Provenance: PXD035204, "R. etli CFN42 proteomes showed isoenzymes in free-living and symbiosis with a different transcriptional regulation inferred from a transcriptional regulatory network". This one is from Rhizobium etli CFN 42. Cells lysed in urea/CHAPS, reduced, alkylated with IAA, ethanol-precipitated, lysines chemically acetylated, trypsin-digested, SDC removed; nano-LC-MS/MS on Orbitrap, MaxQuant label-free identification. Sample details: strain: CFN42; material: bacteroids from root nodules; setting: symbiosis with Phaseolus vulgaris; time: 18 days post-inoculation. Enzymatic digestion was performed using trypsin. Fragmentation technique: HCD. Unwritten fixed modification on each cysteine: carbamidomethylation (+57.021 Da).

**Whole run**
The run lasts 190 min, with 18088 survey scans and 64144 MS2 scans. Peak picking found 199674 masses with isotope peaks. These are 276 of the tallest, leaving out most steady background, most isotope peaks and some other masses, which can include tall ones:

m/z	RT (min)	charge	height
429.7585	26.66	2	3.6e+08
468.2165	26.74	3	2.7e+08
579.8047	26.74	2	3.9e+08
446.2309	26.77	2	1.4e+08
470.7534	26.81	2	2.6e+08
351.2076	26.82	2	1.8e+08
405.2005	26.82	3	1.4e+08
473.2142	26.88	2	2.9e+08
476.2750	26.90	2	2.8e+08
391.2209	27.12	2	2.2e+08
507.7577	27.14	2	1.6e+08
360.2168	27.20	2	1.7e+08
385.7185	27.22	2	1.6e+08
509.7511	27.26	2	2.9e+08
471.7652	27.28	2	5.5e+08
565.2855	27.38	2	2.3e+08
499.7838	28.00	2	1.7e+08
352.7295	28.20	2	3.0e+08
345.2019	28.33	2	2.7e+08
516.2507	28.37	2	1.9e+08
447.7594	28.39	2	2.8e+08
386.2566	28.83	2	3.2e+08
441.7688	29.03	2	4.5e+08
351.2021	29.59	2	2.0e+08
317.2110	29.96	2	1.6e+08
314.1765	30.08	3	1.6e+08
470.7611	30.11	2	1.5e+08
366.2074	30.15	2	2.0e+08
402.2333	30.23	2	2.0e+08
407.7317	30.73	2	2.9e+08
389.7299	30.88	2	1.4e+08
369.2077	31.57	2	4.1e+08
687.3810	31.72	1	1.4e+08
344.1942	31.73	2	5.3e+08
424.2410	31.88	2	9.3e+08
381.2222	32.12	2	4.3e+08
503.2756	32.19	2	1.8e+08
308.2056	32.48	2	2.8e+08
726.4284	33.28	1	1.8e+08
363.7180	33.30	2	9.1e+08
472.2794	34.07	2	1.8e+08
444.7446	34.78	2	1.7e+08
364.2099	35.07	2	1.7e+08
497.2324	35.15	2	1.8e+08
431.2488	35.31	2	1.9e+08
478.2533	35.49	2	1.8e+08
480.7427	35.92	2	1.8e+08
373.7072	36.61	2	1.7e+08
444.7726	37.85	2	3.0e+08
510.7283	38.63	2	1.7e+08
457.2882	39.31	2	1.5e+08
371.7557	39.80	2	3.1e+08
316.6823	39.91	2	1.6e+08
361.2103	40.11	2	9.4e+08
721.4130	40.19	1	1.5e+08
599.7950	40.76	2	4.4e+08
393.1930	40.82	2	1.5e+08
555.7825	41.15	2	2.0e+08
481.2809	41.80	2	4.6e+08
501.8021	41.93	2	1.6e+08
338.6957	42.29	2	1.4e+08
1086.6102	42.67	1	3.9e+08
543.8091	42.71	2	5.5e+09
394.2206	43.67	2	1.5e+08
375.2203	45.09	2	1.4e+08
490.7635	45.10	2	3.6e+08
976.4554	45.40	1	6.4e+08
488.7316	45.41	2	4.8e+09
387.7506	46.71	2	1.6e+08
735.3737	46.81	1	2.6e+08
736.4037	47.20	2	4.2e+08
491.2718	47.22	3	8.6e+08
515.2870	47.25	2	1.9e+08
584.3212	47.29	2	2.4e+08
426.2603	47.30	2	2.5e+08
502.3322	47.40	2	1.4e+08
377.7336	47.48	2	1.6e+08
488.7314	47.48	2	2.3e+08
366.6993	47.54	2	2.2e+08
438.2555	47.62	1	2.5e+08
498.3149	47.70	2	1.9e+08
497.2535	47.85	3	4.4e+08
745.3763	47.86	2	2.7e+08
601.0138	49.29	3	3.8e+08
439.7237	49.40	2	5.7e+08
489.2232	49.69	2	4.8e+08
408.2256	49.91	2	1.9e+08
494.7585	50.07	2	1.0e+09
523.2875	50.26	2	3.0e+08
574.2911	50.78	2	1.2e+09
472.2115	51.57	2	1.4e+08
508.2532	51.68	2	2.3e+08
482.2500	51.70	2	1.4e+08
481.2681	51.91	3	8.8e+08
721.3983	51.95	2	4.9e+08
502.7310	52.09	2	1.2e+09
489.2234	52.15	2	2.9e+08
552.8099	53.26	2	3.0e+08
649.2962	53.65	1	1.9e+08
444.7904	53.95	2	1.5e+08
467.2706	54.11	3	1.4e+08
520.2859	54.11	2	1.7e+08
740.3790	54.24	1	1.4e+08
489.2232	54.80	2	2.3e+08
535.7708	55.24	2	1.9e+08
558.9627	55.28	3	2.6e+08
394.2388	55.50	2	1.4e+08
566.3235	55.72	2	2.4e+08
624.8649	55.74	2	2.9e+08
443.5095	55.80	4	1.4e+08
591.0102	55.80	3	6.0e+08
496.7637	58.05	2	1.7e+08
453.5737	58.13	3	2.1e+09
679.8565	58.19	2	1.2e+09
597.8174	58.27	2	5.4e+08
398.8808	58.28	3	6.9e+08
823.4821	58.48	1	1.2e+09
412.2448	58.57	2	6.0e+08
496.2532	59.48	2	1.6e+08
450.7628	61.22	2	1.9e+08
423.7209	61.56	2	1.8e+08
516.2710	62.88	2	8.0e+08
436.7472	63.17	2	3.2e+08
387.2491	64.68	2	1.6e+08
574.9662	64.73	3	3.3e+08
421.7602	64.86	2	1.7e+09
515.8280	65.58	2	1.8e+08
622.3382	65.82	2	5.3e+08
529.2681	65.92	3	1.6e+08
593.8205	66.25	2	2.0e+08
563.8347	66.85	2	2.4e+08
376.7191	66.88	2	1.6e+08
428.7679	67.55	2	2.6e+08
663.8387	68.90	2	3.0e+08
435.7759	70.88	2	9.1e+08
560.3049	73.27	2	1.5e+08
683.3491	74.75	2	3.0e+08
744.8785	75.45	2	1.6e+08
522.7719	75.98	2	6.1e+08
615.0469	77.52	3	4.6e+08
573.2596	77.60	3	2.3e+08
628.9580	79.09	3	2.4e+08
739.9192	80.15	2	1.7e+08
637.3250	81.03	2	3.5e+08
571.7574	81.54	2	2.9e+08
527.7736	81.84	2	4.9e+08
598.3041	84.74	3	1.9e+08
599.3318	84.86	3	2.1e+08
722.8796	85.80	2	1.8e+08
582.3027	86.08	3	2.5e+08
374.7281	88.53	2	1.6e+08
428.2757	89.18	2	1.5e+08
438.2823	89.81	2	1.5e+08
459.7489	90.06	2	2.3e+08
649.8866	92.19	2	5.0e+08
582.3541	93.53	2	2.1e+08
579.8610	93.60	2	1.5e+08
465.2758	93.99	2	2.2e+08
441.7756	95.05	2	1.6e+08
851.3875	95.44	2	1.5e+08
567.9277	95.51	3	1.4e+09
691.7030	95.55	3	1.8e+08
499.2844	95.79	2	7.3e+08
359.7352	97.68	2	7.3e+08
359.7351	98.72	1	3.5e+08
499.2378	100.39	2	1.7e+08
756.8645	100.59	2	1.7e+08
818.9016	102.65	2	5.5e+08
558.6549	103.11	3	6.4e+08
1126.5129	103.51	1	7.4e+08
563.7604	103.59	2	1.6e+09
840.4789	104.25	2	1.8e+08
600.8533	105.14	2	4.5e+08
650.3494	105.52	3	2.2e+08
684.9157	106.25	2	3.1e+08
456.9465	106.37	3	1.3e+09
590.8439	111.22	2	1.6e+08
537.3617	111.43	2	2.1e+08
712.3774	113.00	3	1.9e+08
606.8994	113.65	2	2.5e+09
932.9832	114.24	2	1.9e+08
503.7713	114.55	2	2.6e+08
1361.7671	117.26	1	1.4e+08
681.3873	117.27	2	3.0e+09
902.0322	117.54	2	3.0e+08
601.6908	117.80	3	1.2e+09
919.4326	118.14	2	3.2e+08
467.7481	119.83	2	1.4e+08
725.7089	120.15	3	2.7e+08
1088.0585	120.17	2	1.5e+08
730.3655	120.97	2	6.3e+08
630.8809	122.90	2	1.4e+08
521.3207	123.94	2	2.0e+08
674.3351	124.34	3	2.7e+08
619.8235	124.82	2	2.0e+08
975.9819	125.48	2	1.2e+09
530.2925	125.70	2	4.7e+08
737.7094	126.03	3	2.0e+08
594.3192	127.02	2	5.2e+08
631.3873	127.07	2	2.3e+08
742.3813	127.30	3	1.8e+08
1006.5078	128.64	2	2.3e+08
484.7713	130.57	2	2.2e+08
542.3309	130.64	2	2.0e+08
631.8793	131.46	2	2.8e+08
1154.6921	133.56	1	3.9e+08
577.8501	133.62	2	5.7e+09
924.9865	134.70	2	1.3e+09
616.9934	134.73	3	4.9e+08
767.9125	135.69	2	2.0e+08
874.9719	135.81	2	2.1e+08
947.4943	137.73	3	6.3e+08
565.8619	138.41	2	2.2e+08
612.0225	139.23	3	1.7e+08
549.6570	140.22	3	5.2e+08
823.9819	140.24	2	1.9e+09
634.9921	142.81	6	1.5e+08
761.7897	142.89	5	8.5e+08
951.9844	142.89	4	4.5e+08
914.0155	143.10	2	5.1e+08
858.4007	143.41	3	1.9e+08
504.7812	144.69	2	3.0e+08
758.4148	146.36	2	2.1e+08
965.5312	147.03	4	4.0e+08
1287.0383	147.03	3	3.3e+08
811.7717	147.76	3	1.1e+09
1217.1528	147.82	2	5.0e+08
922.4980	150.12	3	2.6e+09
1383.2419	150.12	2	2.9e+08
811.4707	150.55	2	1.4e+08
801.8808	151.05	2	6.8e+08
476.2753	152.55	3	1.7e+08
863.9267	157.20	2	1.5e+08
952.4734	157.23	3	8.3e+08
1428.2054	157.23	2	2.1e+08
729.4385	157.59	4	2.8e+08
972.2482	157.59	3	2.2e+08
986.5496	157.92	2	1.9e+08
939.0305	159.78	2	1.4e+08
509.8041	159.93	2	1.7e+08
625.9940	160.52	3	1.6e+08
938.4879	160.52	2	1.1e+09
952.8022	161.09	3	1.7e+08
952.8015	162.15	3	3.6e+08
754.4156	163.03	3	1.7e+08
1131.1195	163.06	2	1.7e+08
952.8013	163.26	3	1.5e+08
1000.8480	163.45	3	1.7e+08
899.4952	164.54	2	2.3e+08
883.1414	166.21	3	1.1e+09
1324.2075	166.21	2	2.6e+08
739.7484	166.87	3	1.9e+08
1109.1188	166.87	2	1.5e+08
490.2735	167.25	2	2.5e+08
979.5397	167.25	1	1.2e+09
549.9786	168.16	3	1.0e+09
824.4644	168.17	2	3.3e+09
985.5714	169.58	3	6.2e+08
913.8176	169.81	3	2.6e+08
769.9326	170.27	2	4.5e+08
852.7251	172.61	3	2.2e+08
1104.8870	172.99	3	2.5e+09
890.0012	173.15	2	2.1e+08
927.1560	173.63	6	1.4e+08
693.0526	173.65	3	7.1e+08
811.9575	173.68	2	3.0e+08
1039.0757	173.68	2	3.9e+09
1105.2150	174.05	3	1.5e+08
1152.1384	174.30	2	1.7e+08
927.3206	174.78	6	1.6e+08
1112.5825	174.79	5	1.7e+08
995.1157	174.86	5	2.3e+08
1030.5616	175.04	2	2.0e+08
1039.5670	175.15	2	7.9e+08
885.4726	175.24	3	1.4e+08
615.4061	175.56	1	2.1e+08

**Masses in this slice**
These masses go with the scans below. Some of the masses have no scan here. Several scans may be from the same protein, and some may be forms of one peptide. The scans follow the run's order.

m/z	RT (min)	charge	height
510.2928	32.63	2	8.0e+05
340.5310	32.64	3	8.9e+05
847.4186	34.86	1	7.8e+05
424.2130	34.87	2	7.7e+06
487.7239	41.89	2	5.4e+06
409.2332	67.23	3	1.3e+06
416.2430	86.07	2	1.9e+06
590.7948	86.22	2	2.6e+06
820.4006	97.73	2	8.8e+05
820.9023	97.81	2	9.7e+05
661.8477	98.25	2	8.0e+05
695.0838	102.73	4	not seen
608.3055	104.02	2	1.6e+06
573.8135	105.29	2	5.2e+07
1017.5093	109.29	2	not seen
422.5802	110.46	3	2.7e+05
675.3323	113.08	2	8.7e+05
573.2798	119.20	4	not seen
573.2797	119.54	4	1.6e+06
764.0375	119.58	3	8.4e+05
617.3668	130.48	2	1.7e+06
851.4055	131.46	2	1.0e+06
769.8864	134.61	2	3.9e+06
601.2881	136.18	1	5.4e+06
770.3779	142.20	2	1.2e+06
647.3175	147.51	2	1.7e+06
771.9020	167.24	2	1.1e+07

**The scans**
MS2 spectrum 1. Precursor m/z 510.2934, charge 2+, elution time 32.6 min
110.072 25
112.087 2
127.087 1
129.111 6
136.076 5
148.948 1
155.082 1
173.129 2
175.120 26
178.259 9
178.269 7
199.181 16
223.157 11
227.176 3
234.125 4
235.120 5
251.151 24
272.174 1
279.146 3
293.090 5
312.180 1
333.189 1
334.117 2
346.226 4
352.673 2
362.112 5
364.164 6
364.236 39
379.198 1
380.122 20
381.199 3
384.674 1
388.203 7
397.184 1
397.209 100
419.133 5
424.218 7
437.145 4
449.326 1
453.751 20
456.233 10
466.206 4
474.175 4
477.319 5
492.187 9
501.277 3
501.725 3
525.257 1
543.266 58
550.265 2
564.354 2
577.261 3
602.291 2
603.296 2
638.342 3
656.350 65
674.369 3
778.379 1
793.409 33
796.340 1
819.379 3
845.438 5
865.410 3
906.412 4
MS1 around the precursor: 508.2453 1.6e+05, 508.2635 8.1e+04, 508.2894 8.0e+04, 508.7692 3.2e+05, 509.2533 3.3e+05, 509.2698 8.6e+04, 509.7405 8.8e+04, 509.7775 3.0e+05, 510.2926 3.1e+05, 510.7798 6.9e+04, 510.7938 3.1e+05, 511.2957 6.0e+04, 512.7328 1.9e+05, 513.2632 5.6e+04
Marked peaks: 175.12 = y1; 312.18 = y2; 456.23 = y4; 543.27 = y5; 656.35 = y6; 793.41 = y7; 397.21 = y7++; 453.75 = y8++; 227.18 = b2; 364.24 = b3; 477.32 = b4; 564.35 = b5; 381.20 = y3-H2O; 525.26 = y5-H2O; 638.34 = y6-H2O; 388.20 = y7-H2O++; 346.23 = b3-H2O; 199.18 = a2; 449.33 = a4; 223.16 = LH-CO internal; 251.15 = LH internal; 110.07 = immonium H; 112.09 = immonium R-NH3
Plausible peptides:
#1 ILHLSGSHR	99%
Source protein: Probable transcriptional regulator protein, LacI family (RHE_CH00074, Q2KE36)

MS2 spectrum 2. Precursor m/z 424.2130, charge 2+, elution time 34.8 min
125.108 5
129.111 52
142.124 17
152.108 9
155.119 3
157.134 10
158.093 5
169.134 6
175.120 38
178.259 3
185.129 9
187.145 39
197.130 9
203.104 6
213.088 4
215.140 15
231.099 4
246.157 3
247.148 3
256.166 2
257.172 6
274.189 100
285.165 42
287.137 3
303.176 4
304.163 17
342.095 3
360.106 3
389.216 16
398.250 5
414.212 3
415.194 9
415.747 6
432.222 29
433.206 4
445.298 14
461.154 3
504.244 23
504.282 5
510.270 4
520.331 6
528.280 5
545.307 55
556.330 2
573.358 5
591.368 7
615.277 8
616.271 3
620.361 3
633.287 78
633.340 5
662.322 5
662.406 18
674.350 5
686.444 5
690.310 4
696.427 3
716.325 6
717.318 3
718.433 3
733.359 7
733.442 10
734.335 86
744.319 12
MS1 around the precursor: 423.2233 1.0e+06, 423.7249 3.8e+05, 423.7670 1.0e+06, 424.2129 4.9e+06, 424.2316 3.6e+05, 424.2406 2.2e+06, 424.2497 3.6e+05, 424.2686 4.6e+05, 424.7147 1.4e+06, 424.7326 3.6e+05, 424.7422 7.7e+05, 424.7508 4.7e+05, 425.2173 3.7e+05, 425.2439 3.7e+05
Marked peaks: 175.12 = y1; 274.19 = y2; 389.22 = y3; 504.24 = y4; 633.29 = y5; 734.34 = y6; 215.14 = b2; 158.09 = y1-NH3; 615.28 = y5-H2O; 716.33 = y6-H2O; 197.13 = b2-H2O; 187.15 = a2; 203.10 = TE-CO internal; 213.09 = TE-H2O internal; 231.10 = TE internal; 342.10 = EDD-H2O internal; 360.11 = EDD internal; 461.15 = TEDD internal
Plausible peptides:
#1 LTEDDVR	99%
Source protein: Probable cytochrome-c oxidase protein (RHE_CH00985, Q2KBJ0)

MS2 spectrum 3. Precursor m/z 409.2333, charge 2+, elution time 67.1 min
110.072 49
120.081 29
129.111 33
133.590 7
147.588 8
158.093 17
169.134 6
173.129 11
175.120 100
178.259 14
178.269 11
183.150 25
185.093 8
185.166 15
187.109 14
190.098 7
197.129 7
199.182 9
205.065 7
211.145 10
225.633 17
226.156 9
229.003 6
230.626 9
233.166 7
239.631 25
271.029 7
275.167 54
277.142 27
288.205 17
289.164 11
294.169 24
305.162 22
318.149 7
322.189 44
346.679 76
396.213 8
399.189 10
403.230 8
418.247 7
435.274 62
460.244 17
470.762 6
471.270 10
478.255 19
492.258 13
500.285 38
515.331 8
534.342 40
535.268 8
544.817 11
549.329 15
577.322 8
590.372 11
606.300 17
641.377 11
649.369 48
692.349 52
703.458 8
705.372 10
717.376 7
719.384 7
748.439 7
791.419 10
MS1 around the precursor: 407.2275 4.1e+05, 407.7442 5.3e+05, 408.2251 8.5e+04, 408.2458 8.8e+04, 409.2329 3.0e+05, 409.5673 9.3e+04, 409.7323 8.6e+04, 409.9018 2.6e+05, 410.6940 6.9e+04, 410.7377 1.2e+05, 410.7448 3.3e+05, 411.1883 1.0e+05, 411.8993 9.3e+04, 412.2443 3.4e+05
Marked peaks: none
Plausible peptides: unidentified

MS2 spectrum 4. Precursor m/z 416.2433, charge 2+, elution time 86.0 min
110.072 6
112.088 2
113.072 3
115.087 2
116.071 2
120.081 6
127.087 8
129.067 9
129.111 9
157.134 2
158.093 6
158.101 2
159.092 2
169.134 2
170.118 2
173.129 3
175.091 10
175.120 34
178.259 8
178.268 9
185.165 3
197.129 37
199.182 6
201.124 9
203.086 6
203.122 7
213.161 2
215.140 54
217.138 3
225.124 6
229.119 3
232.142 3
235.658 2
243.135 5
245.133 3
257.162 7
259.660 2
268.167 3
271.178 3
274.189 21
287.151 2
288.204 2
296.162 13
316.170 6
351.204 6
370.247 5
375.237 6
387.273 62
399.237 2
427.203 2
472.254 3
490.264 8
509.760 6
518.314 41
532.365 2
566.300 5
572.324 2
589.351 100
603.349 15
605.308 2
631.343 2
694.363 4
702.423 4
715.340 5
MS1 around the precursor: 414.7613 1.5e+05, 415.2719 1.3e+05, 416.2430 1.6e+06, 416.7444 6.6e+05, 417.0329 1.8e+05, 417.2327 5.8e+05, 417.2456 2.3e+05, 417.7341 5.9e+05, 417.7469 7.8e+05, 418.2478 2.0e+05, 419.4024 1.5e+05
Marked peaks: 175.12 = y1; 274.19 = y2; 387.27 = y3; 518.31 = y4; 259.66 = y4++; 589.35 = y5; 243.14 = b2; 158.09 = y1-NH3; 257.16 = y2-NH3; 370.25 = y3-NH3; 572.32 = y5-NH3; 225.12 = b2-H2O; 296.16 = b3-H2O; 427.20 = b4-H2O; 215.14 = a2; 175.09 = AM-CO internal; 185.17 = LV-CO internal; 203.09 = AM internal; 213.16 = LV internal; 217.14 = ML-CO internal; 245.13 = ML internal; 316.17 = IAM internal; 112.09 = immonium R-NH3
Plausible peptides:
#1 EIAMLVR	90%

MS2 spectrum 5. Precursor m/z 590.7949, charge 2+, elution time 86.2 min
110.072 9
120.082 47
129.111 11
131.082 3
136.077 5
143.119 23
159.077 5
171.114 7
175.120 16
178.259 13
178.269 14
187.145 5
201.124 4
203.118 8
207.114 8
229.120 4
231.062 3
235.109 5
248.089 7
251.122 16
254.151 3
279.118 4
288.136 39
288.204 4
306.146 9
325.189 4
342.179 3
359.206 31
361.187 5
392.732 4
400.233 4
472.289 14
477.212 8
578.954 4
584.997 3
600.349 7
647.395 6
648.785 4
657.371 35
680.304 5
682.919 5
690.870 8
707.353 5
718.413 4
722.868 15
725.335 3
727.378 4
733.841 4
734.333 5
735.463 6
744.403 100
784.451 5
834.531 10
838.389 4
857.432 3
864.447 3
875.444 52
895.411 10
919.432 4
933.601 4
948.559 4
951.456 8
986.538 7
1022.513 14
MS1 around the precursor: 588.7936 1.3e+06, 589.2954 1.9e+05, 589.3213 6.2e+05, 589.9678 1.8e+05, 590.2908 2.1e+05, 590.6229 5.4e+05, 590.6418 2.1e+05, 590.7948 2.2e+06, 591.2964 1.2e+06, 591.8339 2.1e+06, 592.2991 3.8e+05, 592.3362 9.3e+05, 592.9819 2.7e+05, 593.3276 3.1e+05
Marked peaks: 175.12 = y1; 359.21 = y3; 472.29 = y4; 600.35 = y5; 657.37 = y6; 744.40 = y7; 875.44 = y8; 1022.51 = y9; 159.08 = b2; 306.15 = b3; 919.43 = b9; 342.18 = y3-NH3; 727.38 = y7-NH3; 857.43 = y8-H2O; 288.14 = b3-H2O; 131.08 = a2; 207.11 = SF-CO internal; 235.11 = SF internal; 251.12 = FM-CO internal; 279.12 = FM internal; 120.08 = immonium F
Plausible peptides:
#1 ASFMSGQLPSR	99%
Source protein: Choline sulfatase protein (betC, Q2K0W5)

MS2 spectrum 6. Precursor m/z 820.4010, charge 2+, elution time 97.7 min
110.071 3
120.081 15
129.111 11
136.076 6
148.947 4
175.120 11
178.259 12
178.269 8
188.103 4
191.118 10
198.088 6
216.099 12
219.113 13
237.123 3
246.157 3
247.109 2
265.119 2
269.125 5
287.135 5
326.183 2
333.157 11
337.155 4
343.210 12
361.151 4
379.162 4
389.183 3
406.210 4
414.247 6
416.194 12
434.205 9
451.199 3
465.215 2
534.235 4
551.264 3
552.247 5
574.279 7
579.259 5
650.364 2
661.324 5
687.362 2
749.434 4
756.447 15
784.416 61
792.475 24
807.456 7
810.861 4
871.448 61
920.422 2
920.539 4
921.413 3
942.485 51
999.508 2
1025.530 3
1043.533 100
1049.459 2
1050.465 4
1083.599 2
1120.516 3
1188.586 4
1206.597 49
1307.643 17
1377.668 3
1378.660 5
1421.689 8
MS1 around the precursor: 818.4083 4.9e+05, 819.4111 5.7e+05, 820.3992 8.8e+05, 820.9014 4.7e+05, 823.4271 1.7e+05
Marked peaks: 175.12 = y1; 246.16 = y2; 343.21 = y3; 414.25 = y4; 574.28 = y5; 687.36 = y6; 784.42 = y7; 871.45 = y8; 942.49 = y9; 1043.53 = y10; 1206.60 = y11; 1307.64 = y12; 1421.69 = y13; 219.11 = b2; 333.16 = b3; 434.21 = b4; 326.18 = y3-NH3; 1025.53 = y10-H2O; 1188.59 = y11-H2O; 416.19 = b4-H2O; 579.26 = b5-H2O; 191.12 = a2; 406.21 = a4; 188.10 = NT-CO internal; 198.09 = NT-H2O internal; 216.10 = NT internal; 237.12 = TY-CO internal; 247.11 = TY-H2O internal; 265.12 = TY internal; 269.13 = ANT-H2O internal; 287.14 = ANT internal; 361.15 = NTY-H2O internal; 379.16 = NTY internal; 120.08 = immonium F; 136.08 = immonium Y
Plausible peptides:
#1 FANTYTASPLCAPAR	99%
Source protein: Choline sulfatase protein (betC, Q2K0W5)

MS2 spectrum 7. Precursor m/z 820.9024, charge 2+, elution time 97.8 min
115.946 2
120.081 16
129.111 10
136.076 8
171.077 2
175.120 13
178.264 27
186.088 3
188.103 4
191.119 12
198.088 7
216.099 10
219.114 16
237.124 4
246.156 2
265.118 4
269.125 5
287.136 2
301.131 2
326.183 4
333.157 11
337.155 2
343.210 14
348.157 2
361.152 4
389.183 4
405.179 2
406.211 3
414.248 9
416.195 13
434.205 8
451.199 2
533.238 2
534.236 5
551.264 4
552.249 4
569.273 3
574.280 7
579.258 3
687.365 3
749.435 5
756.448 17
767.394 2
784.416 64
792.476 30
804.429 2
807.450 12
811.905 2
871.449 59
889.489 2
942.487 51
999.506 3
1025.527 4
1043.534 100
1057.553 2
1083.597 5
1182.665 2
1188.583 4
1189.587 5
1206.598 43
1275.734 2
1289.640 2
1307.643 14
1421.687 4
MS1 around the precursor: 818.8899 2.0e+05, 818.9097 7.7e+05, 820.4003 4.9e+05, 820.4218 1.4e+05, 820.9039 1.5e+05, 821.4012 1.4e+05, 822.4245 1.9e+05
Marked peaks: 175.12 = y1; 246.16 = y2; 343.21 = y3; 414.25 = y4; 574.28 = y5; 687.37 = y6; 784.42 = y7; 871.45 = y8; 942.49 = y9; 1043.53 = y10; 1206.60 = y11; 1307.64 = y12; 1421.69 = y13; 219.11 = b2; 333.16 = b3; 434.21 = b4; 326.18 = y3-NH3; 767.39 = y7-NH3; 1025.53 = y10-H2O; 1188.58 = y11-H2O; 1289.64 = y12-H2O; 416.20 = b4-H2O; 579.26 = b5-H2O; 191.12 = a2; 406.21 = a4; 186.09 = AN internal; 188.10 = NT-CO internal; 198.09 = NT-H2O internal; 216.10 = NT internal; 237.12 = TY-CO internal; 265.12 = TY internal; 269.13 = ANT-H2O internal; 287.14 = ANT internal; 120.08 = immonium F; 136.08 = immonium Y; 1189.59 = y11-H2O M+1
Plausible peptides:
#1 FANTYTASPLCAPAR as its M+1 isotope	99%
Source protein: Choline sulfatase protein (betC, Q2K0W5)

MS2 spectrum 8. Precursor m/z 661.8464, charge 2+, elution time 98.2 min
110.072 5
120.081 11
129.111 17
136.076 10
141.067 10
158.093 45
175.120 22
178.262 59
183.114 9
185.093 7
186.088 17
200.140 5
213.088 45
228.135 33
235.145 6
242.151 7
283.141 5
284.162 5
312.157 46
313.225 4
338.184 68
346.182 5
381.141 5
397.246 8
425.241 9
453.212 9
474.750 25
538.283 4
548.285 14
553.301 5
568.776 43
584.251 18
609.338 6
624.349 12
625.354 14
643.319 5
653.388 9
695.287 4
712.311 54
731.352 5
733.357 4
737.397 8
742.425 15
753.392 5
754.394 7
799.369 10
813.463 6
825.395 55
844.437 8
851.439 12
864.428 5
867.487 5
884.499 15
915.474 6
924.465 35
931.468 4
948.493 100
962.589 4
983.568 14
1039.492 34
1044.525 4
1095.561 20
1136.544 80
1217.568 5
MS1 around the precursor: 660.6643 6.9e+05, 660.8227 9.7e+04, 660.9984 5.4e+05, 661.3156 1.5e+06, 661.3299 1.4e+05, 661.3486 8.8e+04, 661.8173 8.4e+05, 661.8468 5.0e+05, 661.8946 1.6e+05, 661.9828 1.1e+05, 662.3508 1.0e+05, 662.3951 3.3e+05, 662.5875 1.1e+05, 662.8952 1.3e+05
Marked peaks: 175.12 = y1; 338.18 = y2; 609.34 = y5; 737.40 = y6; 851.44 = y7; 948.49 = y8; 474.75 = y8++; 1095.56 = y9; 548.29 = y9++; 228.14 = b3; 158.09 = y1-NH3; 931.47 = y8-NH3; 200.14 = a3; 120.08 = immonium F; 136.08 = immonium Y
Plausible peptides:
#1 GAVFPNQSALYR	99%
Source protein: Carbonic anhydrase (RHE_CH01064, Q2KBB4)
Probable second peptide in the scan: NAPDVIQMDYR, charge 2, m/z 661.32; its peaks: 186.09 = b2; 283.14 = b3; 453.21 = y3; 584.25 = y4; 712.31 = y5; 825.40 = y6; 924.47 = y7; 1039.49 = y8; 1136.54 = y9

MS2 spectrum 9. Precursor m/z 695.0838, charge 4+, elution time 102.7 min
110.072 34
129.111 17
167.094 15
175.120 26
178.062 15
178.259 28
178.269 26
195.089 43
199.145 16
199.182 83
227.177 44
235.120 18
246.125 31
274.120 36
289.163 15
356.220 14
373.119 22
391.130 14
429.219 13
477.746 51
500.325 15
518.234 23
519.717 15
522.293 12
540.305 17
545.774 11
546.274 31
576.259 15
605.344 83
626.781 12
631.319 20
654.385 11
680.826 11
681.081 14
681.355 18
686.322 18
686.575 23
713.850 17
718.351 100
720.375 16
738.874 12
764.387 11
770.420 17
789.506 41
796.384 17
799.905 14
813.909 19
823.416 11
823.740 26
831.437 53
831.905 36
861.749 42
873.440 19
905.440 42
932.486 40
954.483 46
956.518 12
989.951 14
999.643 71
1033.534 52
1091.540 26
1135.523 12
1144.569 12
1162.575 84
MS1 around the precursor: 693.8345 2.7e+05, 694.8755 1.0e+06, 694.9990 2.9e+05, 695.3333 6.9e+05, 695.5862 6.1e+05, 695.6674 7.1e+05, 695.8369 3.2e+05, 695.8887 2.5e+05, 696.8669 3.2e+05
Marked peaks: 175.12 = y1; 605.34 = y5; 720.38 = y6; 429.22 = y7++; 954.48 = y8; 477.75 = y8++; 1091.54 = y9; 546.27 = y9++; 713.85 = y12++; 813.91 = y14++; 861.75 = y21+++; 680.83 = y22++++; 195.09 = b2; 519.72 = b8++; 576.26 = b9++; 626.78 = b10++; 1135.52 = b19++; 167.09 = a2; 110.07 = immonium H; 681.08 = y22++++ M+1
Plausible peptides:
#1 GHDERPWCLTVSFTHPHDPYVAR	99%
Source protein: Choline sulfatase protein (betC, Q2K0W5)
Probable second peptide in the scan: LIETTISINDNR, charge 2, m/z 694.87; its peaks: 227.18 = b2; 289.16 = y2; 356.22 = b3; 518.23 = y4; 631.32 = y5; 718.35 = y6; 831.44 = y7; 932.49 = y8; 1033.53 = y9; 1162.58 = y10

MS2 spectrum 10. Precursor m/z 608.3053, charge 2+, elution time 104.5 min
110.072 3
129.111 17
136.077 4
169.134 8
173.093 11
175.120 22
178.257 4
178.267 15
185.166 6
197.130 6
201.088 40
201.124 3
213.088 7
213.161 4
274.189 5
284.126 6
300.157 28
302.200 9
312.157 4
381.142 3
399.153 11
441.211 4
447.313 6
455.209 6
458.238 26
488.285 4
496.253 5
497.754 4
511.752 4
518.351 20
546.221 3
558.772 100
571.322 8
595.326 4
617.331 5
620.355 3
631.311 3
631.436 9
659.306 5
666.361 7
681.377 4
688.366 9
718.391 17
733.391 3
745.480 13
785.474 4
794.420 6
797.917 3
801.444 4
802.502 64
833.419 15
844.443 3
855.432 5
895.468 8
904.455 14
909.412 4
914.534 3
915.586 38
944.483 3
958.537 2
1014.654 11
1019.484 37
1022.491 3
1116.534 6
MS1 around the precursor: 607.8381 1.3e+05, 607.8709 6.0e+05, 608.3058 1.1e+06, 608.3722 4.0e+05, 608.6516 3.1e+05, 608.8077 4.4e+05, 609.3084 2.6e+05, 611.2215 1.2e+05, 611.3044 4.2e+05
Marked peaks: 175.12 = y1; 458.24 = y4; 571.32 = y5; 718.39 = y6; 833.42 = y7; 904.46 = y8; 1019.48 = y9; 1116.53 = y10; 558.77 = y10++; 197.13 = b2; 312.16 = b3; 855.43 = b8; 441.21 = y4-NH3; 169.13 = a2; 284.13 = PN(deam)A internal; 399.15 = PN(deam)AD internal; 546.22 = PN(deam)ADF internal; 659.31 = PN(deam)ADFI internal
Plausible peptides:
#1 VPN(deam)ADFIPADR	99%
Source protein: phosphoserine transaminase (serC, Q2K4M5)

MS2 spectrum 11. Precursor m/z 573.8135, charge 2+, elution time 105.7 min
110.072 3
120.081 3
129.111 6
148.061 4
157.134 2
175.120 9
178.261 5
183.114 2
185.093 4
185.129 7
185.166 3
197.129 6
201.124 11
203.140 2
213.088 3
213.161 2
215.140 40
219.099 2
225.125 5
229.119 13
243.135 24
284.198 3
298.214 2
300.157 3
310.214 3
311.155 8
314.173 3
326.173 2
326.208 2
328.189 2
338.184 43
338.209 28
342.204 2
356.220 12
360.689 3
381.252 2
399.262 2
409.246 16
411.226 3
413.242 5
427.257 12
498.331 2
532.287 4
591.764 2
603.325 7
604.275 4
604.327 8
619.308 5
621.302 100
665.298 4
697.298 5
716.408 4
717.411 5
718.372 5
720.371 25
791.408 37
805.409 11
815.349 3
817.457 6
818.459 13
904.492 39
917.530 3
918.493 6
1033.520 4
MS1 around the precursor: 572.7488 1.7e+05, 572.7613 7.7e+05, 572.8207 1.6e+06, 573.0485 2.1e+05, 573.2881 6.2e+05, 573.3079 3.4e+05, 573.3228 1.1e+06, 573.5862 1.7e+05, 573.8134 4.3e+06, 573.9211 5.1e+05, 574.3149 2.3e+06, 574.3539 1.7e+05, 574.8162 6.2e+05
Marked peaks: 175.12 = y1; 338.18 = y2; 621.30 = y5; 311.16 = y5++; 720.37 = y6; 360.69 = y6++; 791.41 = y7; 904.49 = y8; 243.14 = b2; 356.22 = b3; 427.26 = b4; 604.28 = y5-NH3; 225.13 = b2-H2O; 338.21 = b3-H2O; 409.25 = b4-H2O; 215.14 = a2; 399.26 = a4; 157.13 = LA-CO internal; 185.13 = LA internal; 197.13 = VP internal; 284.20 = LAV internal; 298.21 = ILA internal; 381.25 = LAVP internal
Plausible peptides:
#1 EILAVPADYR	99%
Source protein: phosphoserine transaminase (serC, Q2K4M5)

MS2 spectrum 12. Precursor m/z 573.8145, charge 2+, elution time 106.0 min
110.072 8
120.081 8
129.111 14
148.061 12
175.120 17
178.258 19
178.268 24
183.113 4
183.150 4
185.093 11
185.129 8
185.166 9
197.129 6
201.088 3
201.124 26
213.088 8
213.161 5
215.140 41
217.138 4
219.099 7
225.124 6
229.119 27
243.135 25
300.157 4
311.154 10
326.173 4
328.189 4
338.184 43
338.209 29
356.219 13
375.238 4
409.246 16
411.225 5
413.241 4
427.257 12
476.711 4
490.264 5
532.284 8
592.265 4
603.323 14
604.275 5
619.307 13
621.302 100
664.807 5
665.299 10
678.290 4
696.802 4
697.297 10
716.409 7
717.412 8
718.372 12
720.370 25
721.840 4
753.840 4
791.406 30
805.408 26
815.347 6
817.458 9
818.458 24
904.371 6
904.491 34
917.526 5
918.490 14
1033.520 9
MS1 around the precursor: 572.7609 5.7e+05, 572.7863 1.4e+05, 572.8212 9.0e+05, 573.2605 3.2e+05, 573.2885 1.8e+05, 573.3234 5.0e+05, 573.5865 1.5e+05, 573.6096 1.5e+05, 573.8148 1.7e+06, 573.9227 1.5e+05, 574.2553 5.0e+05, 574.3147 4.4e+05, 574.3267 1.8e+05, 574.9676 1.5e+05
The same precursor as scan 11 and at about the same time. Shared peaks include scan 11's b4, y1, y2, y5, y5++, y6, y7 and y8.
Marked peaks: 175.12 = y1; 338.18 = y2; 621.30 = y5; 311.15 = y5++; 720.37 = y6; 791.41 = y7; 904.49 = y8; 243.14 = b2; 356.22 = b3; 427.26 = b4; 604.28 = y5-NH3; 225.12 = b2-H2O; 338.21 = b3-H2O; 409.25 = b4-H2O; 215.14 = a2; 185.13 = LA internal; 197.13 = VP internal
Plausible peptides:
#1 EILAVPADYR	99%
Source protein: phosphoserine transaminase (serC, Q2K4M5)

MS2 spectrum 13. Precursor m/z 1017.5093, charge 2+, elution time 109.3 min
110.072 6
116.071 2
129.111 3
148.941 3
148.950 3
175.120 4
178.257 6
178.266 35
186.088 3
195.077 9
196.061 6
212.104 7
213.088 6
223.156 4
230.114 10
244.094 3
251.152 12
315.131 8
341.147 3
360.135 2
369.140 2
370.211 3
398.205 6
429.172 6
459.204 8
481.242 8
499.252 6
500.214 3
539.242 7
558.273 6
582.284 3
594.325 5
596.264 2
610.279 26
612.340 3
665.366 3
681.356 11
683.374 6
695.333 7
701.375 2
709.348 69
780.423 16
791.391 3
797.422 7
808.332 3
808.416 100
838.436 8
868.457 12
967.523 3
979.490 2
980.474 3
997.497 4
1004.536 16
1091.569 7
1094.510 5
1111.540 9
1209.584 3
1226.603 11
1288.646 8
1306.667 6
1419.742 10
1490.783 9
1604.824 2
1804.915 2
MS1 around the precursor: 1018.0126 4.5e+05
Marked peaks: 116.07 = y1; 230.11 = y2; 1226.60 = y13; 251.15 = b2; 539.24 = b4; 610.28 = b5; 709.35 = b6; 808.42 = b7; 1004.54 = b9; 1091.57 = b10; 1306.67 = b13; 1419.74 = b14; 1490.78 = b15; 1604.82 = b16; 838.44 = b17++; 1804.92 = b18; 212.10 = y2-H2O; 213.09 = y2-NH3; 341.15 = y3-H2O; 1111.54 = y12-H2O; 1209.58 = y13-NH3; 791.39 = b7-NH3; 1288.65 = b13-H2O; 701.38 = b14-H2O++; 223.16 = a2; 582.28 = a5; 681.36 = a6; 780.42 = a7; 186.09 = AN internal; 244.09 = EN internal; 315.13 = NAE internal; 360.14 = CQA internal; 370.21 = IANA internal; 398.21 = PVSGG internal; 429.17 = NAEN internal; 459.20 = CQAV internal; 499.25 = PVSGGT internal; 110.07 = immonium H
Plausible peptides:
#1 HICQAVVPVSGGTIANAENP	99%
Source protein: Probable transcriptional regulator protein, LacI family (RHE_CH00074, Q2KE36)

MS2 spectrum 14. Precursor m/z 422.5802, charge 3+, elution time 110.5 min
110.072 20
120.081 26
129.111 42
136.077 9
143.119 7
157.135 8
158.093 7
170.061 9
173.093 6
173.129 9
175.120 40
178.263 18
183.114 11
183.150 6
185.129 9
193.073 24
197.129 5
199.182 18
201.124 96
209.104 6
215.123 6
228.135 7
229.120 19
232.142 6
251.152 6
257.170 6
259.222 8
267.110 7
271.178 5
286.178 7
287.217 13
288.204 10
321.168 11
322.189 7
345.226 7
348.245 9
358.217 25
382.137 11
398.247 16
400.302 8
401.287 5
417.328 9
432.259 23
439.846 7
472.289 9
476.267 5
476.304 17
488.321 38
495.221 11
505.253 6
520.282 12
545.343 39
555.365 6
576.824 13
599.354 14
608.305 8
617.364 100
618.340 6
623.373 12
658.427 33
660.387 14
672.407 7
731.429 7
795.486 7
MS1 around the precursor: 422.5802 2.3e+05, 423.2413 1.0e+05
Marked peaks: 175.12 = y1; 232.14 = y2; 345.23 = y3; 432.26 = y4; 545.34 = y5; 658.43 = y6; 795.49 = y7; 398.25 = y7++; 520.28 = y9++; 576.82 = y10++; 608.31 = b5; 158.09 = y1-NH3; 199.18 = a2; 382.14 = DEH internal; 495.22 = LDEH internal; 110.07 = immonium H
Plausible peptides:
#1 ILDEHLLSIGR	99%
Source protein: Probable transcriptional regulator protein, CRP family (RHE_CH01392, Q2KAE1)

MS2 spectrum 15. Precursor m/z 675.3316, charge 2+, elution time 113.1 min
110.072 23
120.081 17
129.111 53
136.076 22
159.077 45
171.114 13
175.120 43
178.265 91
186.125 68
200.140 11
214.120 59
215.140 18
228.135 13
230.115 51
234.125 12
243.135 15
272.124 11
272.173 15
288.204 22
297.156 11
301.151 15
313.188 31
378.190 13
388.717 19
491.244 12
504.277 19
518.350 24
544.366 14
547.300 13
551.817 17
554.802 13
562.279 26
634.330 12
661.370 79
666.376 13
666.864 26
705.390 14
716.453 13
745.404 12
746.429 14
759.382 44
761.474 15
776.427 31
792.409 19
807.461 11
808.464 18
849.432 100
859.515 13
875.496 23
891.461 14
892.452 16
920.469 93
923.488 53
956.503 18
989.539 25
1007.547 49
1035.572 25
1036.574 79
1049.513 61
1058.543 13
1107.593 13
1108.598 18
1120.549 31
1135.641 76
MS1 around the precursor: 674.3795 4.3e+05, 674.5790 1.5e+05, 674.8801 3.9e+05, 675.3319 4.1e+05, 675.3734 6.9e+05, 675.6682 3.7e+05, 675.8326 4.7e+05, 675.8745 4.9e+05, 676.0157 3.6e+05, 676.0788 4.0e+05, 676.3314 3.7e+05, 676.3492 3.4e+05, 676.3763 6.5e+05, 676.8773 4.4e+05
Marked peaks: 175.12 = y1; 288.20 = y2; 661.37 = y5; 792.41 = y6; 849.43 = y7; 920.47 = y8; 1049.51 = y9; 1120.55 = y10; 159.08 = b2; 230.12 = b3; 301.15 = b4; 272.12 = AAE internal; 120.08 = immonium F
Plausible peptides:
#1 TGAAEAGMPFEIR	99%
Source protein: Probable transcriptional regulator protein, LacI family (RHE_CH00074, Q2KE36)

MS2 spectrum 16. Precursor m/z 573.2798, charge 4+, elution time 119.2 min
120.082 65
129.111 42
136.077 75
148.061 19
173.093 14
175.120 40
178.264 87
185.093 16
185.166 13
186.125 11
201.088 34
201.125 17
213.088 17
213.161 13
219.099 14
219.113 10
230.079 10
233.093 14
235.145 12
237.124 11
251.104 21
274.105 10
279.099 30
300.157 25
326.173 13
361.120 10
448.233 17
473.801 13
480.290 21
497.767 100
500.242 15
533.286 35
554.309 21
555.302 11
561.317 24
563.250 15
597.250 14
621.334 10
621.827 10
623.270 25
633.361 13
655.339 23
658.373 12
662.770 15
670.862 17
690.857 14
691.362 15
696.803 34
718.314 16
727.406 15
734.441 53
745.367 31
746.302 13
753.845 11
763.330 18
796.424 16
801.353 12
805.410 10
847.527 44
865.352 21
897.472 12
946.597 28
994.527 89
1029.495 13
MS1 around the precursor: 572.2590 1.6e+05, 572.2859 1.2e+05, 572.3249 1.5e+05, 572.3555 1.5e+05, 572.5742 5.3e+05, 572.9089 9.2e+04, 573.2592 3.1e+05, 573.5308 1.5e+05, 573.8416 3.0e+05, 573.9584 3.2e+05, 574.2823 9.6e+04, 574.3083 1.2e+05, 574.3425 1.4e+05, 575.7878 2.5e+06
Marked peaks: 175.12 = y1; 633.36 = y5; 796.42 = y6; 897.47 = y7; 994.53 = y8; 497.77 = y8++; 554.31 = y9++; 655.34 = y11++; 690.86 = y12++; 563.25 = b5; 763.33 = b7; 746.30 = b7-NH3; 235.15 = a2; 274.11 = ASD internal; 326.17 = DIP internal; 120.08 = immonium F; 136.08 = immonium Y; 691.36 = y12++ M+1
Plausible peptides:
#1 VYDNAAEFASDIPTYAHHLR	99%
Source protein: Choline sulfatase protein (betC, Q2K0W5)

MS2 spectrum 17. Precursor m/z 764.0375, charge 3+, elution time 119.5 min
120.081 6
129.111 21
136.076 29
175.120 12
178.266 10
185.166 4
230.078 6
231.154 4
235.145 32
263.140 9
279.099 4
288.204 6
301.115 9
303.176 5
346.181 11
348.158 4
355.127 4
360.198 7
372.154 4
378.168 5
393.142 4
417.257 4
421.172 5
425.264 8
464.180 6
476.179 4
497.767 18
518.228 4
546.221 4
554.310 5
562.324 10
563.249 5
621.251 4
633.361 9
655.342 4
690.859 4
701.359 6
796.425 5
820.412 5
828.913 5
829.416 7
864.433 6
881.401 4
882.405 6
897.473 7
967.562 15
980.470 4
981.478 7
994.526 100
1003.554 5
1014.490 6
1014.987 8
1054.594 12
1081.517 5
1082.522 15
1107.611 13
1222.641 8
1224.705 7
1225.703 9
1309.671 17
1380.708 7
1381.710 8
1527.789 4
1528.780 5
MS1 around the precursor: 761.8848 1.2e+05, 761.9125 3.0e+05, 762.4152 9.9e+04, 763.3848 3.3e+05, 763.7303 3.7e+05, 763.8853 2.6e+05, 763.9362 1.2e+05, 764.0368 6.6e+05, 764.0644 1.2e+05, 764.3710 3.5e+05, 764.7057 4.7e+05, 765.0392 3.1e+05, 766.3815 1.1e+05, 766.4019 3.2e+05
The same neutral mass as scan 16, at another charge and at about the same time. Recurring here: scan 16's y5, y6, y7, y8, y8++, y9++, y11++ and y12++.
Marked peaks: 175.12 = y1; 288.20 = y2; 425.26 = y3; 562.32 = y4; 633.36 = y5; 796.43 = y6; 897.47 = y7; 994.53 = y8; 497.77 = y8++; 1107.61 = y9; 554.31 = y9++; 1222.64 = y10; 1309.67 = y11; 655.34 = y11++; 1380.71 = y12; 690.86 = y12++; 1527.79 = y13; 828.91 = y14++; 864.43 = y15++; 1014.49 = y18++; 263.14 = b2; 378.17 = b3; 563.25 = b5; 546.22 = b5-NH3; 235.15 = a2; 230.08 = DN internal; 279.10 = YD internal; 301.12 = DNA internal; 348.16 = AEF internal; 372.15 = DNAA internal; 393.14 = YDN internal; 421.17 = FASD internal; 464.18 = YDNA internal; 120.08 = immonium F; 136.08 = immonium Y; 829.42 = y14++ M+1; 1014.99 = y18++ M+1; 1381.71 = y12 M+1; 1528.78 = y13 M+1
Plausible peptides:
#1 VYDNAAEFASDIPTYAHHLR	99%
Source protein: Choline sulfatase protein (betC, Q2K0W5)

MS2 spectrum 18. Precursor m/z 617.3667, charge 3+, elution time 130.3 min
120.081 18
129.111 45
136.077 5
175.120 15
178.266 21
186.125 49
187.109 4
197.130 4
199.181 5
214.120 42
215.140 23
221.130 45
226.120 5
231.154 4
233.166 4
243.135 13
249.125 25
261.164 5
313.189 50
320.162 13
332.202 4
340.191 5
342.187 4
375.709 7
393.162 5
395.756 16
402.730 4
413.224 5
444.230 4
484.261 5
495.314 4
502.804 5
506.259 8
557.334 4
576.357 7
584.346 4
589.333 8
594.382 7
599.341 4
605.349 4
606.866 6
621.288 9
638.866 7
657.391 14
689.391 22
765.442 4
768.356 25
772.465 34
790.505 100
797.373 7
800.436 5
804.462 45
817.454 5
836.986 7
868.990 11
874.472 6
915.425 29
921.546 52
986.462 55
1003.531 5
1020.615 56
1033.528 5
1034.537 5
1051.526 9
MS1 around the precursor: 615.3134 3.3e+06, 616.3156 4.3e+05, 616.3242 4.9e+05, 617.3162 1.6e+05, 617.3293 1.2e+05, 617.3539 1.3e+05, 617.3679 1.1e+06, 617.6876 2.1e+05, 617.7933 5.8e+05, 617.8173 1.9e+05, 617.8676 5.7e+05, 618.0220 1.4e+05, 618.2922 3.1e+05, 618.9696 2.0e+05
Marked peaks: none
Plausible peptides: not identified

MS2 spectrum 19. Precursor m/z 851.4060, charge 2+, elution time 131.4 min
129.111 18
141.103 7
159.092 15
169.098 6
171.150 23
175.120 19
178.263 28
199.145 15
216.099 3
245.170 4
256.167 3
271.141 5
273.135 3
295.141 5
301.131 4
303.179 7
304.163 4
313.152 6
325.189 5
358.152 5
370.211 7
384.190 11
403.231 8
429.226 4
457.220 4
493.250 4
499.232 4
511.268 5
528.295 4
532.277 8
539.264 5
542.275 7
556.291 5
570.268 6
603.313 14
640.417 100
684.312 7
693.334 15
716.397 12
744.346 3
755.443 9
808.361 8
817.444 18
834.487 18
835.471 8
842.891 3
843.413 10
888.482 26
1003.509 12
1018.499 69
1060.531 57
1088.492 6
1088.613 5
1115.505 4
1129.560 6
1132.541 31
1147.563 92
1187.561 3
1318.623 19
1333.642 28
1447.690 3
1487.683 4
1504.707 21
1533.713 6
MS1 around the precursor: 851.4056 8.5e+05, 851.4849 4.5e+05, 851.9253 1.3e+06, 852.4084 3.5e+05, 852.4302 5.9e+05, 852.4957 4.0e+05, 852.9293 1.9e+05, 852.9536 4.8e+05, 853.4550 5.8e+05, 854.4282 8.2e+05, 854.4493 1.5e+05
Marked peaks: 175.12 = y1; 303.18 = y3; 693.33 = y6; 808.36 = y7; 1018.50 = y9; 1132.54 = y10; 1318.62 = y11; 1533.71 = y13; 169.10 = b2; 384.19 = b4; 570.27 = b5; 684.31 = b6; 141.10 = a2; 542.28 = a5; 842.89 = parent-NH3++; 295.14 = PSQ-H2O internal; 313.15 = PSQ internal; 325.19 = NPI internal; 499.23 = PSQW internal; 511.27 = WNPI internal; 159.09 = immonium W
Plausible peptides:
#1 APSQWNPIDNFEGAR	99%
Source protein: Lectin-like protein BA14k (mrcB, Q2KB53)
Probable second peptide in the scan: VVGNWSGDATLAEVER, charge 2, m/z 851.93; its peaks: 199.15 = b2; 256.17 = b3; 304.16 = y2; 370.21 = b4; 403.23 = y3; 532.28 = y4; 556.29 = b5; 603.31 = y5; 716.40 = y6; 817.44 = y7; 888.48 = y8; 1003.51 = y9; 1060.53 = y10; 1147.56 = y11; 1333.64 = y12; 1447.69 = y13; 1504.71 = y14

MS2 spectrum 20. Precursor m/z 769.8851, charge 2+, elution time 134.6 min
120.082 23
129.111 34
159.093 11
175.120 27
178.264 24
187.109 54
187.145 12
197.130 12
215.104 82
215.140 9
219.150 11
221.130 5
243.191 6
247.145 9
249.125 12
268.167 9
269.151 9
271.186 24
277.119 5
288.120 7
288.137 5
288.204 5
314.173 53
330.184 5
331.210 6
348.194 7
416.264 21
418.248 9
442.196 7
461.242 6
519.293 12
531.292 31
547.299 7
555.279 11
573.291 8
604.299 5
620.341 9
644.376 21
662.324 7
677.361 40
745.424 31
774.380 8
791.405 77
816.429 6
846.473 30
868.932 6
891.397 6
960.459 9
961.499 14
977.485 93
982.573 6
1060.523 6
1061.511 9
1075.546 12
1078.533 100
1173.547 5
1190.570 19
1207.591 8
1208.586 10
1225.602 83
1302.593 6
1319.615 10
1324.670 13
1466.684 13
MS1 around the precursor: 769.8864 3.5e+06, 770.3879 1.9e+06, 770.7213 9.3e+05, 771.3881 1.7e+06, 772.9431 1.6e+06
Marked peaks: 175.12 = y1; 331.21 = y3; 519.29 = y5; 620.34 = y6; 677.36 = y7; 791.41 = y8; 977.49 = y9; 1078.53 = y10; 1225.60 = y11; 1324.67 = y12; 215.10 = b2; 314.17 = b3; 461.24 = b4; 774.38 = y8-NH3; 960.46 = y9-NH3; 1060.52 = y10-H2O; 1061.51 = y10-NH3; 1207.59 = y11-H2O; 1208.59 = y11-NH3; 604.30 = y11-H2O++; 187.11 = a2; 219.15 = VF-CO internal; 221.13 = FT-CO internal; 247.15 = VF internal; 249.13 = FT internal; 288.14 = TW internal; 330.18 = VFT-H2O internal; 348.19 = VFT internal; 120.08 = immonium F; 159.09 = immonium W
Plausible peptides:
#1 DVVFTWNGTTSGVR	99%
Source protein: phosphoserine transaminase (serC, Q2K4M5)

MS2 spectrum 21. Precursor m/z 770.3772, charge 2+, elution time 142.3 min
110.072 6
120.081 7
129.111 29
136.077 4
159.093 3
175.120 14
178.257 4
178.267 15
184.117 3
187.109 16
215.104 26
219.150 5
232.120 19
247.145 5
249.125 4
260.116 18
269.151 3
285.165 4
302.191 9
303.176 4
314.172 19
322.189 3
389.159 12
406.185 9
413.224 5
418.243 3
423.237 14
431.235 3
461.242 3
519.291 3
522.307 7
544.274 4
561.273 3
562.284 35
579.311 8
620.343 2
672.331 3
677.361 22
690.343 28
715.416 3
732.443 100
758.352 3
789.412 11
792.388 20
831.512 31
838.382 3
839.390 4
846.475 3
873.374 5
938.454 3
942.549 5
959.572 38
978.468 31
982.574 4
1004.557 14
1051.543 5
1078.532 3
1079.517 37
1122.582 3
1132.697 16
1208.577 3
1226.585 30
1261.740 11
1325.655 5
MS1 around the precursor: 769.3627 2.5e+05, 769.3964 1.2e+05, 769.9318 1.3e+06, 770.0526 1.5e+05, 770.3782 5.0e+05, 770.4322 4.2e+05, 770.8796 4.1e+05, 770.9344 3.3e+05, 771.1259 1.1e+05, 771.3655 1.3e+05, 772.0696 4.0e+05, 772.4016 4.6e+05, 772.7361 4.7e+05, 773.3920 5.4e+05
Against scan 20, the neutral mass is about 0.98 Da heavier. Shared peaks include scan 20's b2, b3, b4, y1, y5, y6 and y7. Shifted by that mass: scan 20's y8 to 792.39, y9 to 978.47, y10 to 1079.52, y11 to 1226.59, y12 to 1325.66.
Marked peaks: 175.12 = y1; 418.24 = y4; 519.29 = y5; 620.34 = y6; 677.36 = y7; 792.39 = y8; 978.47 = y9; 1079.52 = y10; 1226.59 = y11; 1325.66 = y12; 215.10 = b2; 314.17 = b3; 461.24 = b4; 1208.58 = y11-H2O; 544.27 = b5-H2O; 187.11 = a2; 120.08 = immonium F; 159.09 = immonium W
Plausible peptides:
#1 DVVFTWN(deam)GTTSGVR	99%
Source protein: phosphoserine transaminase (serC, Q2K4M5)

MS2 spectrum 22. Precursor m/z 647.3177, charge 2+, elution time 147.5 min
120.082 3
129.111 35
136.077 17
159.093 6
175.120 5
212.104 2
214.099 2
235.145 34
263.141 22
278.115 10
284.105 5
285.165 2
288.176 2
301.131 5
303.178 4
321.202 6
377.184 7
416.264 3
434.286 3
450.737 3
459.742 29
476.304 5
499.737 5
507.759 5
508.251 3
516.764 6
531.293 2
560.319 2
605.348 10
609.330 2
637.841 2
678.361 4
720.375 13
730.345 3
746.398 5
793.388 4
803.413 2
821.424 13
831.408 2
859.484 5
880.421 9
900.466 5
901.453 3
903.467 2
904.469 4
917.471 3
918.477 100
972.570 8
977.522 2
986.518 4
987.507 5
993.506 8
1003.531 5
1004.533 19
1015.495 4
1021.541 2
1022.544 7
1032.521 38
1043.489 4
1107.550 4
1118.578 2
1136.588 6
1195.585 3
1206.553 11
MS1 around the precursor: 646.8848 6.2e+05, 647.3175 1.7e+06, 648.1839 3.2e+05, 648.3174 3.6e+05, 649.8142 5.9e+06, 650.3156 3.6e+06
Marked peaks: 175.12 = y1; 416.26 = y4; 531.29 = y5; 678.36 = y6; 793.39 = y7; 880.42 = y8; 993.51 = y9; 1107.55 = y10; 301.13 = b2; 284.11 = b2-NH3; 120.08 = immonium F; 159.09 = immonium W
Plausible peptides:
#1 WNLSDFDAAVR	90%
Source protein: Choline sulfatase protein (betC, Q2K0W5)

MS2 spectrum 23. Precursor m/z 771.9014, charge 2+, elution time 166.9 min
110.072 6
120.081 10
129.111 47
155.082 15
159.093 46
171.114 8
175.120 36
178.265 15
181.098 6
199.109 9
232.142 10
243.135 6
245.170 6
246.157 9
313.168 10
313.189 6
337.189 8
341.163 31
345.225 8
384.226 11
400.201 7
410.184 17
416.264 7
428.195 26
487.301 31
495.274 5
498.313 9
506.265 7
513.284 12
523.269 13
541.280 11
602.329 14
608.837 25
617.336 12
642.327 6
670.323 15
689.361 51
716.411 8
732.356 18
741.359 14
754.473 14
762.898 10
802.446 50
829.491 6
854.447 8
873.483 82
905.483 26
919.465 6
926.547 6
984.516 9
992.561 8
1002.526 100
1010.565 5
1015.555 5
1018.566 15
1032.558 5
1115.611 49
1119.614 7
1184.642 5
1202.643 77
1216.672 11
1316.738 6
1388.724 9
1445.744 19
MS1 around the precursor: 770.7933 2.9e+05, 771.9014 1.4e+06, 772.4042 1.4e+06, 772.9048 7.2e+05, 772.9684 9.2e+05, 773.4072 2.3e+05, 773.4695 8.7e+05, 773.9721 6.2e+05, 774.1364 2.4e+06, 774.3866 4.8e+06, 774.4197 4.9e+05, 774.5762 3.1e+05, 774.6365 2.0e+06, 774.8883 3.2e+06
Marked peaks: 175.12 = y1; 232.14 = y2; 345.23 = y3; 416.26 = y4; 487.30 = y5; 602.33 = y6; 689.36 = y7; 802.45 = y8; 873.48 = y9; 1002.53 = y10; 1115.61 = y11; 1202.64 = y12; 1388.72 = y13; 1445.74 = y14; 155.08 = b2; 341.16 = b3; 428.20 = b4; 541.28 = b5; 670.32 = b6; 741.36 = b7; 854.45 = b8; 984.52 = y10-H2O; 1184.64 = y12-H2O; 410.18 = b4-H2O; 523.27 = b5-H2O; 313.17 = a3; 400.20 = a4; 513.28 = a5; 642.33 = a6; 762.90 = parent-H2O++; 171.11 = LG internal; 243.14 = LE internal; 313.19 = AALG internal; 159.09 = immonium W
Plausible peptides:
#1 PGWSLEALSDAALGR	99%
Source protein: phosphoserine transaminase (serC, Q2K4M5)

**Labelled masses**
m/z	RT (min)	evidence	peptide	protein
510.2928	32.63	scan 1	ILHLSGSHR	Probable transcriptional regulator protein, LacI family (Q2KE36)
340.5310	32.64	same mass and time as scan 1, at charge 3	ILHLSGSHR	Probable transcriptional regulator protein, LacI family (Q2KE36)
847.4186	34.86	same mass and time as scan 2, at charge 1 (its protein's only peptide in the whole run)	LTEDDVR	Probable cytochrome-c oxidase protein (Q2KBJ0) (rests on one peptide)
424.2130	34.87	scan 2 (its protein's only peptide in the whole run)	LTEDDVR	Probable cytochrome-c oxidase protein (Q2KBJ0) (rests on one peptide)
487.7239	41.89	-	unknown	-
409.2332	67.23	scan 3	unknown	-
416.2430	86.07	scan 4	EIAMLVR	-
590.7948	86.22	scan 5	ASFMSGQLPSR	betC
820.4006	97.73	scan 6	FANTYTASPLCAPAR	betC
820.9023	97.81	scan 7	FANTYTASPLCAPAR as its M+1 isotope	betC
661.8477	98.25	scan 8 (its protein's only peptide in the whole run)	GAVFPNQSALYR	Carbonic anhydrase (Q2KBB4) (rests on one peptide)
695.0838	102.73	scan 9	GHDERPWCLTVSFTHPHDPYVAR	betC
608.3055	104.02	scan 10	VPN(deam)ADFIPADR	serC
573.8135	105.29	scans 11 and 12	EILAVPADYR	serC
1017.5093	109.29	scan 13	HICQAVVPVSGGTIANAENP	Probable transcriptional regulator protein, LacI family (Q2KE36)
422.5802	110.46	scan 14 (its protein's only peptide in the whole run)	ILDEHLLSIGR	Probable transcriptional regulator protein, CRP family (Q2KAE1) (rests on one peptide)
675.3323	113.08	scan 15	TGAAEAGMPFEIR	Probable transcriptional regulator protein, LacI family (Q2KE36)
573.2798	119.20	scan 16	VYDNAAEFASDIPTYAHHLR	betC
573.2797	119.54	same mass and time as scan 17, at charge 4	VYDNAAEFASDIPTYAHHLR	betC
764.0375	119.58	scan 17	VYDNAAEFASDIPTYAHHLR	betC
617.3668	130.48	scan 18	unknown	-
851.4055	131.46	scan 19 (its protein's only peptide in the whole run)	APSQWNPIDNFEGAR	mrcB (rests on one peptide)
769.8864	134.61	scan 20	DVVFTWNGTTSGVR	serC
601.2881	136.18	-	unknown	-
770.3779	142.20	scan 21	DVVFTWN(deam)GTTSGVR	serC
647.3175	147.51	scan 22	WNLSDFDAAVR	betC
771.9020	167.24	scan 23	PGWSLEALSDAALGR	serC

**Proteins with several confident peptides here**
- Scans 1, 13 and 15: 3 peptides of Probable transcriptional regulator protein, LacI family (RHE_CH00074, Q2KE36). These scans cover residues 90-102, 186-194 and 323-342 of its 342 residues.
- Scans 5, 6, 7, 9, 16, 17 and 22: 5 peptides of Choline sulfatase protein (betC, Q2K0W5). These scans cover residues 42-67, 70-89, 180-202 and 441-451 of its 504 residues.
- Scans 10, 11, 12, 20, 21 and 23: 4 peptides of phosphoserine transaminase (serC, Q2K4M5). These scans cover residues 25-39, 59-68 and 139-163 of its 392 residues.